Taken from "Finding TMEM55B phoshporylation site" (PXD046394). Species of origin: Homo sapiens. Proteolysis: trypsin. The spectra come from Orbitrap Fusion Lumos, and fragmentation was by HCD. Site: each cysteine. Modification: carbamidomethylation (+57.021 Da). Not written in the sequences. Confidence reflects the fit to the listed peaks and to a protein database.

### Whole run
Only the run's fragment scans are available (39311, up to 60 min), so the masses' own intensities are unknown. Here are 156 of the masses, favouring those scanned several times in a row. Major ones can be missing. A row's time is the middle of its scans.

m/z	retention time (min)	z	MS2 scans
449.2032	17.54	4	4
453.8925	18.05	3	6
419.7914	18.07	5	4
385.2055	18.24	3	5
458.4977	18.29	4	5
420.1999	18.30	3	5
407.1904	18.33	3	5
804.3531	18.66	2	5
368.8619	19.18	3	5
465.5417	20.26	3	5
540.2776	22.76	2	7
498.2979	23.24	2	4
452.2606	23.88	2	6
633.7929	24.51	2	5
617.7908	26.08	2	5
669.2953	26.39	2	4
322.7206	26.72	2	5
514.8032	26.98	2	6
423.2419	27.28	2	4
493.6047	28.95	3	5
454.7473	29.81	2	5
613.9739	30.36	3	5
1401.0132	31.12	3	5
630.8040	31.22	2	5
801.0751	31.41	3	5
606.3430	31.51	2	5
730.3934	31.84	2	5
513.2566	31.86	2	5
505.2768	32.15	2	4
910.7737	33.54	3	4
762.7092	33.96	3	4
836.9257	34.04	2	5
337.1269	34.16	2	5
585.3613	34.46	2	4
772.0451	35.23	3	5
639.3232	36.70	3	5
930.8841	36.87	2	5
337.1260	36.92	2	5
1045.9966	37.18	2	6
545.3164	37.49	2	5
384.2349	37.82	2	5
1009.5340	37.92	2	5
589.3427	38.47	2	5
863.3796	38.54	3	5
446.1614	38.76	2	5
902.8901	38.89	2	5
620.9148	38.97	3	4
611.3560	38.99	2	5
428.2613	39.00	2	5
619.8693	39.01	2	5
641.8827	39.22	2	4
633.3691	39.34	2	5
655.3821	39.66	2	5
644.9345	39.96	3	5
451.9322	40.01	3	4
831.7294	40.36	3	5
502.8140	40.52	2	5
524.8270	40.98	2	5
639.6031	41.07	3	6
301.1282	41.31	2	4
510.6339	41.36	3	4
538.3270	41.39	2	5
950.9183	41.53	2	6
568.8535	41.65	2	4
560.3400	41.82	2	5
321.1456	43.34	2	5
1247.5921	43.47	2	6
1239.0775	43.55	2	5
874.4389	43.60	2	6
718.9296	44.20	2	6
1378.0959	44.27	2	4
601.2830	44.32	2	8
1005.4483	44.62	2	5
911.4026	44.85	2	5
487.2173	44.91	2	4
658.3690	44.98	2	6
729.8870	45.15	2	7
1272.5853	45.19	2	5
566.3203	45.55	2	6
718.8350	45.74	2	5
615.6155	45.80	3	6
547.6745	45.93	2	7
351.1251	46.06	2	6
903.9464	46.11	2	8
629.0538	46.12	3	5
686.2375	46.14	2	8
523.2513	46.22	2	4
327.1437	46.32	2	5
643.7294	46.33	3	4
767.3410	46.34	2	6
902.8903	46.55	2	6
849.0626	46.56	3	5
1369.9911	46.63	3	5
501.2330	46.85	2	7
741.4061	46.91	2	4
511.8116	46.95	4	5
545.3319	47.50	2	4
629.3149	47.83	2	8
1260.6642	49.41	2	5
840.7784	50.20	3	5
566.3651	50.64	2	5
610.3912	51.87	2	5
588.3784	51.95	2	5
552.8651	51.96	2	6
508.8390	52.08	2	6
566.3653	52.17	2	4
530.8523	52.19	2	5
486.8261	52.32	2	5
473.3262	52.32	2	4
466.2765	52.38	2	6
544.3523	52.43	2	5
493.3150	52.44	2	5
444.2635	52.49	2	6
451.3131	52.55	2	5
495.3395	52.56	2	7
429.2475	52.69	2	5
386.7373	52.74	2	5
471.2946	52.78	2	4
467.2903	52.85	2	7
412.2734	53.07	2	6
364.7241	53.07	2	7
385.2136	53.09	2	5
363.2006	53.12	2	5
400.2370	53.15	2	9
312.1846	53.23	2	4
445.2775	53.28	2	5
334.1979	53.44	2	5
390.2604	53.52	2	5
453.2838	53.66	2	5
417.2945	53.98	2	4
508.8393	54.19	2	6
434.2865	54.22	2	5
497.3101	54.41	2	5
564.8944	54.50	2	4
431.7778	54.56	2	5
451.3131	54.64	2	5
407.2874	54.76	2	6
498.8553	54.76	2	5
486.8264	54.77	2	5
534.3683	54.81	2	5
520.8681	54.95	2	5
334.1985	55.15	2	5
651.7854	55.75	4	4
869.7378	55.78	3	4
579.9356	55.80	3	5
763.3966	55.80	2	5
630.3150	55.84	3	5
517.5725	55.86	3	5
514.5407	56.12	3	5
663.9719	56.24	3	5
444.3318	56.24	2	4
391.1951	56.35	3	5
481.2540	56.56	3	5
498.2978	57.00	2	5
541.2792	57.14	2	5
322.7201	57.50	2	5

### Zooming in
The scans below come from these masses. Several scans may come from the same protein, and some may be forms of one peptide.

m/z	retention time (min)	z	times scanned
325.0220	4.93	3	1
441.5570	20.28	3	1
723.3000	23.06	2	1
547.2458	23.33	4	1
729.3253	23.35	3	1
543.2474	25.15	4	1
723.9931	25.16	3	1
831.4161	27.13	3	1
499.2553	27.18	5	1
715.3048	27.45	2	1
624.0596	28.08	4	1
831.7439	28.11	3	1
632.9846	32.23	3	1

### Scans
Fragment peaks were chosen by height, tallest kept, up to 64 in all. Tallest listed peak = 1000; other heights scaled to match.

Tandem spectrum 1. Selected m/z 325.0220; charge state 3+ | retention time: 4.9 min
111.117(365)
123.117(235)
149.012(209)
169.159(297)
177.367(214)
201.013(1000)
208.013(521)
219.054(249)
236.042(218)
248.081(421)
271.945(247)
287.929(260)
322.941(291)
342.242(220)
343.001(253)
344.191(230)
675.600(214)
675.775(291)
Match: no reliable match

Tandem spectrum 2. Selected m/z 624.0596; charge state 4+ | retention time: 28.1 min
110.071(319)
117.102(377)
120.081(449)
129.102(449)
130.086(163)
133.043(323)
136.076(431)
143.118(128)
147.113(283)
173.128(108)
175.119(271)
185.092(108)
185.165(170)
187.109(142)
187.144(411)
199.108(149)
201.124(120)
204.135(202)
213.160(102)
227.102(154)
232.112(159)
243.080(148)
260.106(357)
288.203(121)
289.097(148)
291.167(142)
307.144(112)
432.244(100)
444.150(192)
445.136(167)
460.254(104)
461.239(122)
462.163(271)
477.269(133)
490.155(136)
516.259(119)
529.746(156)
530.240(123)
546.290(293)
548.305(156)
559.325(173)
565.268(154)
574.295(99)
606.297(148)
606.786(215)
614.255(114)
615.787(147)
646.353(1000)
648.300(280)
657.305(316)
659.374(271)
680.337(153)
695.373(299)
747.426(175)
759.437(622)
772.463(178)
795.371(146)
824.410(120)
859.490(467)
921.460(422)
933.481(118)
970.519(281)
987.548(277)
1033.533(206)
Match: DVFHN[Deamidated]HGIHATTIQPEFASVGSK
Conf.: 90%
Annotated peaks: 120.081 (immonium F) | 129.102 (y_1-H2O) | 921.460 (y_9) | 110.071 (immonium H) | 657.305 (b_12-H2O²⁺) | 695.373 (y_7) | 147.113 (y_1) | 606.786 (b_11-H2O²⁺) | 130.086 (y_1-NH3) | 529.746 (b_9²⁺) | 548.305 (y_6) | 565.268 (b_10²⁺) | 615.787 (b_11²⁺) | 187.109 (a_2) | 291.167 (y_3) | 477.269 (y_5) | 461.239 (y_9²⁺) | 824.410 (y_8) | 516.259 (y_10-H2O²⁺) | 614.255 (b_5)

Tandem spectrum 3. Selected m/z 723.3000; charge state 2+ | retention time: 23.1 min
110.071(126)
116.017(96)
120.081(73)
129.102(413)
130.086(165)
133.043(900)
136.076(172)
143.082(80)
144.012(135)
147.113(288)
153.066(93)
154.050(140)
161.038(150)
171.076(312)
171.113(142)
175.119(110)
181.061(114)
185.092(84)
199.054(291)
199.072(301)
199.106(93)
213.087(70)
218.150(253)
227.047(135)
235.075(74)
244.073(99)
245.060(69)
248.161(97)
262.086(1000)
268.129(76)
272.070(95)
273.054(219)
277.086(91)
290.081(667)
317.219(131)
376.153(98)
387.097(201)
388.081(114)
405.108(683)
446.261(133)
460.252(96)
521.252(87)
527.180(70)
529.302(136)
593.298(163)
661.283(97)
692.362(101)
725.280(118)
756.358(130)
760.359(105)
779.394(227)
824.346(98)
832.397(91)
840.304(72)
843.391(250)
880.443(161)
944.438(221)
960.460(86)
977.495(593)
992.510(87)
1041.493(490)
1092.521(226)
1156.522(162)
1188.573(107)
Match: CEDPTSYM[Oxidation]EVAK
Conf.: 99%
Annotated peaks: 262.086 (a_2) | 133.043 (a_1) | 405.108 (b_3) | 290.081 (b_2) | 977.495 (y_9-CH4SO) | 1041.493 (y_9) | 129.102 (y_1-H2O) | 147.113 (y_1) | 218.150 (y_2) | 843.391 (y_7) | 779.394 (y_7-CH4SO) | 1092.521 (y_10-CH4SO) | 944.438 (y_8) | 387.097 (b_3-H2O) | 136.076 (immonium Y) | 130.086 (y_1-NH3) | 593.298 (y_5) | 1156.522 (y_10) | 880.443 (y_8-CH4SO) | 171.113 (internal VA) | 529.302 (y_5-CH4SO) | 446.261 (y_4) | 317.219 (y_3) | 756.358 (y_6) | 725.280 (internal PTSYM[Oxidation]E) | 692.362 (y_6-CH4SO) | 376.153 (internal M[Oxidation]EV) | 272.070 (b_2-H2O) | 199.106 (internal PT) | 277.086 (internal M[Oxidation]E) | 521.252 (y_9²⁺) | 185.092 (internal DP-CO) | 527.180 (internal SYM[Oxidation]E) | 213.087 (internal DP)

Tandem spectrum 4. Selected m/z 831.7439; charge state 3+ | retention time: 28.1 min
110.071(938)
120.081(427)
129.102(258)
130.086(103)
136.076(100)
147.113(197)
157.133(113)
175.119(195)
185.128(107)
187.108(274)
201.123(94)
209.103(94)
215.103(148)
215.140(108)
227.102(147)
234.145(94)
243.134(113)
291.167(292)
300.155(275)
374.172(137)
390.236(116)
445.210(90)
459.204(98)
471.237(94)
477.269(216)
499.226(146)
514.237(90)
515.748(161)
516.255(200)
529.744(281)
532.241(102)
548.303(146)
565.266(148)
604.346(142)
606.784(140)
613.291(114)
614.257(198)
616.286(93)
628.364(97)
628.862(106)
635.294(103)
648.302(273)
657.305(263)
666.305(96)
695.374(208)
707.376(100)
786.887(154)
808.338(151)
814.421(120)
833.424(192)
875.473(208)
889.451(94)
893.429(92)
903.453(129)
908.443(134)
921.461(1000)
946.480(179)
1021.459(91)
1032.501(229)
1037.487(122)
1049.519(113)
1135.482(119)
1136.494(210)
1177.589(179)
The same neutral mass as scan 2, at another charge and at about the same time. The peaks in common include scan 2's b_9²⁺, b_10²⁺, y_1, y_3, y_5, y_6, y_7 and y_9.
Match: DVFHN[Deamidated]HGIHATTIQPEFASVGSK
Conf.: 98%
Annotated peaks: 921.461 (y_9) | 110.071 (immonium H) | 120.081 (immonium F) | 291.167 (y_3) | 529.744 (b_9²⁺) | 187.108 (a_2) | 657.305 (b_12-H2O²⁺) | 129.102 (y_1-H2O) | 1032.501 (y_10-NH3) | 477.269 (y_5) | 695.374 (y_7) | 516.255 (y_10-H2O²⁺) | 614.257 (b_5) | 147.113 (y_1) | 786.887 (b_14²⁺) | 808.338 (b_7) | 565.266 (b_10²⁺) | 215.103 (b_2) | 227.102 (internal PE) | 548.303 (y_6) | 499.226 (b_4) | 606.784 (b_11-H2O²⁺) | 374.172 (internal PEF) | 903.453 (y_9-H2O) | 390.236 (y_4) | 1049.519 (y_10) | 215.140 (internal TI) | 130.086 (y_1-NH3) | 532.241 (internal PEFAS) | 666.305 (b_12²⁺) | 209.103 (internal HA) | 234.145 (y_2) | 471.237 (a_4) | 445.210 (internal PEFA)

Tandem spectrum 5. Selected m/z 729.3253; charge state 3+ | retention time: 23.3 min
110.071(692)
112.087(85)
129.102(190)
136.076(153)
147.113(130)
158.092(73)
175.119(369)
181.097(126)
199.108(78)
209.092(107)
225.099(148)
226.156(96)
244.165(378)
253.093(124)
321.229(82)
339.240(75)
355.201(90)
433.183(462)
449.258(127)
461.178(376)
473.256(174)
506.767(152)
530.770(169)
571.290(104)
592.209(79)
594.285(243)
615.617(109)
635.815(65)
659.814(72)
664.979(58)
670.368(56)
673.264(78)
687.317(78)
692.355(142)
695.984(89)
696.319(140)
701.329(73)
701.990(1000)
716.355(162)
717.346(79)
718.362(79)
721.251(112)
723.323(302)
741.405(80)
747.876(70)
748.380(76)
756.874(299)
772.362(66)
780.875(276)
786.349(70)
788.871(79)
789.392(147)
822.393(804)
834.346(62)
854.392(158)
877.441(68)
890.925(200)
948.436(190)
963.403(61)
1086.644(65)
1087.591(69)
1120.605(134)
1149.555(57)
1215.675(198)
Match: EPDHM[Oxidation]ELEEDRAGQLNMR
Conf.: 99%
Annotated peaks: 822.393 (y_14-CH4SO²⁺) | 110.071 (immonium H) | 461.178 (b_4-H2O) | 175.119 (y_1) | 723.323 (parent-H2O³⁺) | 780.875 (y_13²⁺) | 473.256 (y_8²⁺) | 530.770 (y_9²⁺) | 716.355 (y_12²⁺) | 854.392 (y_14²⁺) | 615.617 (y_15³⁺) | 209.092 (b_2-H2O) | 112.087 (immonium R-NH3) | 718.362 (y_6) | 199.108 (a_2) | 158.092 (y_1-NH3) | 659.814 (y_11²⁺)

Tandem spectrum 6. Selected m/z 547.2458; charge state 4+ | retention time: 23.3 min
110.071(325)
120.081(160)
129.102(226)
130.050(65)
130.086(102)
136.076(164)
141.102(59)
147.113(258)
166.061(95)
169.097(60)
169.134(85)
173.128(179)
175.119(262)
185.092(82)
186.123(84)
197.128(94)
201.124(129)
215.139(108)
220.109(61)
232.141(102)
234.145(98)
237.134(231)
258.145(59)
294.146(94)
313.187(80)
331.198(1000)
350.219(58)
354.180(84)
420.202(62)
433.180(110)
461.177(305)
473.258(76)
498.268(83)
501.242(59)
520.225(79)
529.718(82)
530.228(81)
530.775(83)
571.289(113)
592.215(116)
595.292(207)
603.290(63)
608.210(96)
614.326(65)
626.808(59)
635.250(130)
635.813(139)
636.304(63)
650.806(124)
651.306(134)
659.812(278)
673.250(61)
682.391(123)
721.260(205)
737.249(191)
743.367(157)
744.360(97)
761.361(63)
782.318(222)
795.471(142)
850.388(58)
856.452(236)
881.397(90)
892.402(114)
The same neutral mass as scan 5, at another charge and at about the same time. The peaks in common include that scan's y_1, y_8²⁺, y_9²⁺ and y_11²⁺.
Match: EPDHM[Oxidation]ELEEDRAGQLNMR
Conf.: 90%
Annotated peaks: 110.071 (immonium H) | 461.177 (b_4-H2O) | 659.812 (y_11²⁺) | 175.119 (y_1) | 595.292 (y_10²⁺) | 737.249 (b_6-H2O) | 651.306 (y_11-H2O²⁺ isotope) | 650.806 (y_11-H2O²⁺) | 608.210 (b_5-H2O) | 354.180 (y_9³⁺) | 530.775 (y_9²⁺) | 473.258 (y_8²⁺) | 420.202 (y_3)
Probably co-isolated: VHIEIGPDGR, 2+, precursor 546.79. Ions: 232.141 (y_2) | 237.134 (b_2) | 350.219 (b_3) | 501.242 (y_5) | 614.326 (y_6) | 743.367 (y_7) | 856.452 (y_8)

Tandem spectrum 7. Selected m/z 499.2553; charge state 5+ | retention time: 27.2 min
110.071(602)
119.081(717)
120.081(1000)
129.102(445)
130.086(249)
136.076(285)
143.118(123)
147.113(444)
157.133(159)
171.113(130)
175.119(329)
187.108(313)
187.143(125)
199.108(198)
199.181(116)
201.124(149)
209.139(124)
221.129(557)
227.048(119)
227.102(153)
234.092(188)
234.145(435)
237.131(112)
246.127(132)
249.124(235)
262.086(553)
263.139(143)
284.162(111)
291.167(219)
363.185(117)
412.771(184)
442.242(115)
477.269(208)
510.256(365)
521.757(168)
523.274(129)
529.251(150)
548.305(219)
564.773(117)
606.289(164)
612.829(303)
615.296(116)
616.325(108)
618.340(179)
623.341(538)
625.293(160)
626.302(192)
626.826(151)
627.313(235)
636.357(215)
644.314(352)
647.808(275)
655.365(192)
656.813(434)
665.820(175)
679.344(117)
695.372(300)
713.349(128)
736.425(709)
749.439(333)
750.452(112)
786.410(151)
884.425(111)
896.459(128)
Relative to scan 2, this peptide measures about 0.97 Da lighter. Shared peaks include scan 2's y_1, y_3, y_5, y_6 and y_7. Moved by the same mass, divided by the ion's charge: scan 2's b_9²⁺ to 529.251, b_10²⁺ to 564.773, b_11²⁺ to 615.296.
Match: DVFHNHGIHATTIQPEFASVGSK
Conf.: 90%
Annotated peaks: 120.081 (immonium F) | 110.071 (immonium H) | 129.102 (y_1-H2O) | 147.113 (y_1) | 234.145 (y_2) | 656.813 (b_12-H2O²⁺) | 187.108 (a_2) | 695.372 (y_7) | 130.086 (y_1-NH3) | 548.305 (y_6) | 291.167 (y_3) | 477.269 (y_5) | 665.820 (b_12²⁺) | 606.289 (b_11-H2O²⁺) | 529.251 (b_9²⁺) | 713.349 (b_13-H2O²⁺) | 564.773 (b_10²⁺) | 615.296 (b_11²⁺)

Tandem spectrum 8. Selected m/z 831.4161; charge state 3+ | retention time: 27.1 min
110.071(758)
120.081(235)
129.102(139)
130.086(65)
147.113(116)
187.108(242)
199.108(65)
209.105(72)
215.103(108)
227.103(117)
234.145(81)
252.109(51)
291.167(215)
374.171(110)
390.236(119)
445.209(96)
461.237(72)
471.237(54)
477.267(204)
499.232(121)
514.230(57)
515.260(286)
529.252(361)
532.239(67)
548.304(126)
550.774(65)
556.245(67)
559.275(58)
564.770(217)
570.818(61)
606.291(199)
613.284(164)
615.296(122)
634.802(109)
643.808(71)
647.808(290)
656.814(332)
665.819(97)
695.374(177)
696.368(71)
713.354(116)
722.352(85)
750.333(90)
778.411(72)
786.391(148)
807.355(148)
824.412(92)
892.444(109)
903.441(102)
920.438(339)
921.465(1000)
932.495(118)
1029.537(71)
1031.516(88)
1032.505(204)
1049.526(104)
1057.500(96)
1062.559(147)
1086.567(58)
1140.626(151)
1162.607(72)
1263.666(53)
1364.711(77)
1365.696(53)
The same neutral mass as scan 7, at another charge and at about the same time. Shared peaks include scan 7's b_11²⁺, b_12²⁺, y_1, y_2, y_3, y_5, y_6 and y_7.
Match: DVFHNHGIHATTIQPEFASVGSK
Conf.: 99%
Annotated peaks: 921.465 (y_9) | 110.071 (immonium H) | 529.252 (b_9²⁺) | 920.438 (b_8) | 656.814 (b_12-H2O²⁺) | 187.108 (a_2) | 120.081 (immonium F) | 564.770 (b_10²⁺) | 291.167 (y_3) | 1032.505 (y_10-NH3) | 477.267 (y_5) | 606.291 (b_11-H2O²⁺) | 695.374 (y_7) | 786.391 (b_14²⁺) | 807.355 (b_7) | 129.102 (y_1-H2O) | 548.304 (y_6) | 615.296 (b_11²⁺) | 499.232 (b_4) | 390.236 (y_4) | 227.103 (internal PE) | 147.113 (y_1) | 713.354 (b_13-H2O²⁺) | 374.171 (internal PEF) | 892.444 (a_8) | 215.103 (b_2) | 1049.526 (y_10) | 665.819 (b_12²⁺) | 445.209 (internal PEFA) | 1057.500 (b_9) | 824.412 (y_8) | 750.333 (b_6) | 1031.516 (y_10-H2O) | 234.145 (y_2) | 1364.711 (y_13) | 209.105 (internal HA) | 461.237 (y_9²⁺) | 1162.607 (y_11) | 532.239 (internal PEFAS) | 130.086 (y_1-NH3) | 199.108 (internal PE-CO) | 471.237 (a_4) | 1263.666 (y_12) | 252.109 (internal HN)

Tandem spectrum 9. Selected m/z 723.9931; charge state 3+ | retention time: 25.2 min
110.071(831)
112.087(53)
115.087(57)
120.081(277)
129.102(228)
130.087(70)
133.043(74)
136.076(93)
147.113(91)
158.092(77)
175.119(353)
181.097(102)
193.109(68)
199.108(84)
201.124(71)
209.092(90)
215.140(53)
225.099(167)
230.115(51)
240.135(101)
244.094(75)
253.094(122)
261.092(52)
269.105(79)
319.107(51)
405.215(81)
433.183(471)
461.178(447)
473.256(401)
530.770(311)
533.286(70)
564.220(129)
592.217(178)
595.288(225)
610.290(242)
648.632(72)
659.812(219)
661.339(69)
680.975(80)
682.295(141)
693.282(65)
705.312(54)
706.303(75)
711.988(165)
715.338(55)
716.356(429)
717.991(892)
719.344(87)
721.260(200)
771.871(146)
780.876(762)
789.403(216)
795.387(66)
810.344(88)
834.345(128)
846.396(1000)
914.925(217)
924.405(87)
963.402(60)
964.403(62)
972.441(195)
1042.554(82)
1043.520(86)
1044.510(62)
Relative to scan 5, this peptide measures about 16.00 Da lighter. Recurring here: scan 5's y_1, y_8²⁺, y_9²⁺, y_11²⁺, y_12²⁺ and y_13²⁺. Shifted by that mass, divided by the ion's charge: scan 5's y_14²⁺ to 846.396, y_15³⁺ to 610.290.
Match: EPDHMELEEDRAGQLNMR
Conf.: 99%
Annotated peaks: 846.396 (y_14²⁺) | 717.991 (parent-H2O³⁺) | 110.071 (immonium H) | 780.876 (y_13²⁺) | 461.178 (b_4-H2O) | 716.356 (y_12²⁺) | 473.256 (y_8²⁺) | 175.119 (y_1) | 530.770 (y_9²⁺) | 610.290 (y_15³⁺) | 595.288 (y_10²⁺) | 659.812 (y_11²⁺) | 914.925 (y_15²⁺) | 789.403 (y_7) | 721.260 (b_6-H2O) | 972.441 (y_16²⁺) | 592.217 (b_5-H2O) | 225.099 (internal DH-CO) | 771.871 (y_13-H2O²⁺) | 834.345 (b_7-H2O) | 253.094 (internal DH) | 209.092 (b_2-H2O) | 810.344 (b_14-H2O²⁺) | 924.405 (b_16-NH3²⁺) | 199.108 (a_2) | 680.975 (y_17³⁺) | 269.105 (internal HM) | 158.092 (y_1-NH3) | 648.632 (y_16³⁺) | 533.286 (y_4) | 661.339 (y_5) | 112.087 (immonium R-NH3) | 261.092 (internal ME)

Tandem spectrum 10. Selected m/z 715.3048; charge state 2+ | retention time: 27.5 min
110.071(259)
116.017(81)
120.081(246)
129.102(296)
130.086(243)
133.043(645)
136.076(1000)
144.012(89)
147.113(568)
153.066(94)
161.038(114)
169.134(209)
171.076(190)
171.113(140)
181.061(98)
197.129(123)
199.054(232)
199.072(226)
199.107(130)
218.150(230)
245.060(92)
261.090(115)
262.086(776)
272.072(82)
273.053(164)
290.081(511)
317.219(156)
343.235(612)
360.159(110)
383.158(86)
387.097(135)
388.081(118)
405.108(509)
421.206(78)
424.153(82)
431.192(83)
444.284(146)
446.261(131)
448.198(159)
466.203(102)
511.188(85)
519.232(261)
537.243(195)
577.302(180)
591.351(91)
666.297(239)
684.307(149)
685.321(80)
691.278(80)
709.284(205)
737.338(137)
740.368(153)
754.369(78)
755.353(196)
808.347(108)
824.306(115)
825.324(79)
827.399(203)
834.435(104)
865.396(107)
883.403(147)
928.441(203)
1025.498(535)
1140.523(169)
Relative to scan 3, the neutral mass is about 15.99 Da lighter. Recurring here: scan 3's b_2, b_3, y_1, y_2, y_3 and y_4. Shifted by that mass: scan 3's y_5 to 577.302, y_6 to 740.368, y_7 to 827.399, y_8 to 928.441, y_9 to 1025.498.
Match: CEDPTSYMEVAK
Conf.: 99%
Annotated peaks: 136.076 (immonium Y) | 262.086 (a_2) | 133.043 (a_1) | 147.113 (y_1) | 1025.498 (y_9) | 290.081 (b_2) | 405.108 (b_3) | 129.102 (y_1-H2O) | 130.086 (y_1-NH3) | 218.150 (y_2) | 709.284 (internal PTSYME) | 827.399 (y_7) | 928.441 (y_8) | 577.302 (y_5) | 1140.523 (y_10) | 317.219 (y_3) | 740.368 (y_6) | 171.113 (internal VA) | 387.097 (b_3-H2O) | 446.261 (y_4) | 199.107 (internal PT) | 261.090 (internal ME) | 360.159 (internal MEV) | 511.188 (internal SYME) | 272.072 (b_2-H2O) | 424.153 (internal YME)

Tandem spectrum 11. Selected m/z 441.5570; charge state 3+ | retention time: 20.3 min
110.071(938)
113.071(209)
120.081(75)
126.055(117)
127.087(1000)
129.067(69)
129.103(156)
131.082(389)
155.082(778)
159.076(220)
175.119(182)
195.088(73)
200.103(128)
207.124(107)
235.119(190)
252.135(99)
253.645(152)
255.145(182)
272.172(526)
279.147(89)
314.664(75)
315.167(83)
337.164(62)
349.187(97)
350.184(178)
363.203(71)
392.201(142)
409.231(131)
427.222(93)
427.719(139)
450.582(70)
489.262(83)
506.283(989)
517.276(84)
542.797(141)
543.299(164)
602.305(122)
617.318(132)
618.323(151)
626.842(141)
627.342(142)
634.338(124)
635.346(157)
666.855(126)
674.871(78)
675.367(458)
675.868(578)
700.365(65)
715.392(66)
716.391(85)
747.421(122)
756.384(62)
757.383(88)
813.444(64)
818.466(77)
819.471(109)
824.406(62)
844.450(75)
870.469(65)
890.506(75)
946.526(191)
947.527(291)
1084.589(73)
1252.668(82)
Match: CPLVSLSYMPR
Conf.: 65%
Annotated peaks: 272.172 (y_2) | 175.119 (y_1) | 255.145 (y_2-NH3) | 427.222 (y_7²⁺) | 757.383 (b_7)
Probably co-isolated: GTPGPPPAHGAALQPHPR, 4+, precursor 440.24. Ions: 159.076 (b_2) | 409.231 (y_3) | 506.283 (y_4) | 634.338 (y_5) | 747.421 (y_6) | 818.466 (y_7) | 946.526 (y_9)

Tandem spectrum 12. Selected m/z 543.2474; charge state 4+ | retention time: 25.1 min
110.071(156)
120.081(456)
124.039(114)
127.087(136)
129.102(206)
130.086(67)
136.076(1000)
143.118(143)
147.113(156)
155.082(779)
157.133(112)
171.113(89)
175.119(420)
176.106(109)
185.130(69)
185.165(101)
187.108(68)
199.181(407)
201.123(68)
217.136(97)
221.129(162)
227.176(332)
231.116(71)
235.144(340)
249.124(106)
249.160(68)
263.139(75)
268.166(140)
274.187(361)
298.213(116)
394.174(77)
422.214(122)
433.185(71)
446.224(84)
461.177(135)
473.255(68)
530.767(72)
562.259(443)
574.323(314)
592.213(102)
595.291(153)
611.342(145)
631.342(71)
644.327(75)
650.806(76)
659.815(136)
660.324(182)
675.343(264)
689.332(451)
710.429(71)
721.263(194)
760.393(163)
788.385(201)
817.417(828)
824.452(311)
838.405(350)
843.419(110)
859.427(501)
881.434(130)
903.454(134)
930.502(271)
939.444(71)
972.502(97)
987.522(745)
The same neutral mass as scan 9, at another charge and at about the same time. The peaks in common include scan 9's y_1, y_8²⁺, y_9²⁺, y_10²⁺ and y_11²⁺.
Match: EPDHMELEEDRAGQLNMR
Conf.: 90%
Annotated peaks: 175.119 (y_1) | 721.263 (b_6-H2O) | 110.071 (immonium H) | 595.291 (y_10²⁺) | 659.815 (y_11²⁺) | 461.177 (b_4-H2O) | 592.213 (b_5-H2O) | 650.806 (y_11-H2O²⁺) | 644.327 (y_5-NH3) | 530.767 (y_9²⁺) | 473.255 (y_8²⁺)

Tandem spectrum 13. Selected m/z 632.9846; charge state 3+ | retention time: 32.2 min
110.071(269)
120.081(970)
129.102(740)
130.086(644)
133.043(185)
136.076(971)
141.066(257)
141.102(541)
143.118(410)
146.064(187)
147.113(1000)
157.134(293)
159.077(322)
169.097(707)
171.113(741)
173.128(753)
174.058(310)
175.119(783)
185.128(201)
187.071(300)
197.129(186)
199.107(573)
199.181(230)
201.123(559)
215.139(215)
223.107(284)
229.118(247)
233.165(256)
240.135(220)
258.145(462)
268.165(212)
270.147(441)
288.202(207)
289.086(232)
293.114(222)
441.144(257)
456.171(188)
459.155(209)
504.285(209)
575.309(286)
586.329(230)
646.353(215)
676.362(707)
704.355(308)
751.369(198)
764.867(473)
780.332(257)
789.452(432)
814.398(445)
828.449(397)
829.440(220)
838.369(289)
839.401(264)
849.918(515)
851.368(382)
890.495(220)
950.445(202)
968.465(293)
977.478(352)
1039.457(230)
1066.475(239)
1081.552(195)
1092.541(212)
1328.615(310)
Match: TPAVSISCLELSNNLEK with a sodium ion in place of a proton (+21.982 Da); the site is not settled
Conf.: 90%
Annotated peaks: 147.113 (y_1) | 171.113 (a_2) | 129.102 (y_1-H2O) | 130.086 (y_1-NH3) | 199.107 (b_2) | 849.918 (y_15²⁺) | 764.867 (y_13²⁺) | 258.145 (y_2-H2O) | 814.398 (y_14²⁺) | 270.147 (b_3) | 1328.615 (y_11) | 704.355 (y_6) | 968.465 (y_8) | 268.165 (internal PAV) | 950.445 (y_8-H2O) | 1081.552 (y_9) | 133.043 (immonium C(cam))

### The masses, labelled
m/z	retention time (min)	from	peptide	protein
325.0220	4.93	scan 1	not assigned	-
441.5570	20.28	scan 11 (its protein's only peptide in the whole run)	CPLVSLSYMPR (uncertain)	RFWD3, if the peptide is right (rests on one peptide)
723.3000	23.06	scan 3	CEDPTSYM[Oxidation]EVAK	SLC30A1
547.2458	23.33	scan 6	EPDHM[Oxidation]ELEEDRAGQLNMR	SLC30A1
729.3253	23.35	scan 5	EPDHM[Oxidation]ELEEDRAGQLNMR	SLC30A1
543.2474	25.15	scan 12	EPDHMELEEDRAGQLNMR	SLC30A1
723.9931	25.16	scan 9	EPDHMELEEDRAGQLNMR	SLC30A1
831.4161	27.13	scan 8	DVFHNHGIHATTIQPEFASVGSK	SLC30A1
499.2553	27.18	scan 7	DVFHNHGIHATTIQPEFASVGSK	SLC30A1
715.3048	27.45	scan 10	CEDPTSYMEVAK	SLC30A1
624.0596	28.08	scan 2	DVFHN[Deamidated]HGIHATTIQPEFASVGSK	SLC30A1
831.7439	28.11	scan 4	DVFHN[Deamidated]HGIHATTIQPEFASVGSK	SLC30A1
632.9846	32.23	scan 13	TPAVSISCLELSNNLEK and a sodium ion in place of a proton (+21.982 Da), position not fixed by the fragments	SLC30A1

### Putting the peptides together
- Scans 2, 3, 4, 5, 6, 7, 8, 9, 10, 12 and 13: 4 peptides of Proton-coupled zinc antiporter SLC30A1 (SLC30A1, Q9Y6M5). These scans cover residues 229-246, 390-401, 405-427 and 462-478 of its 507 residues.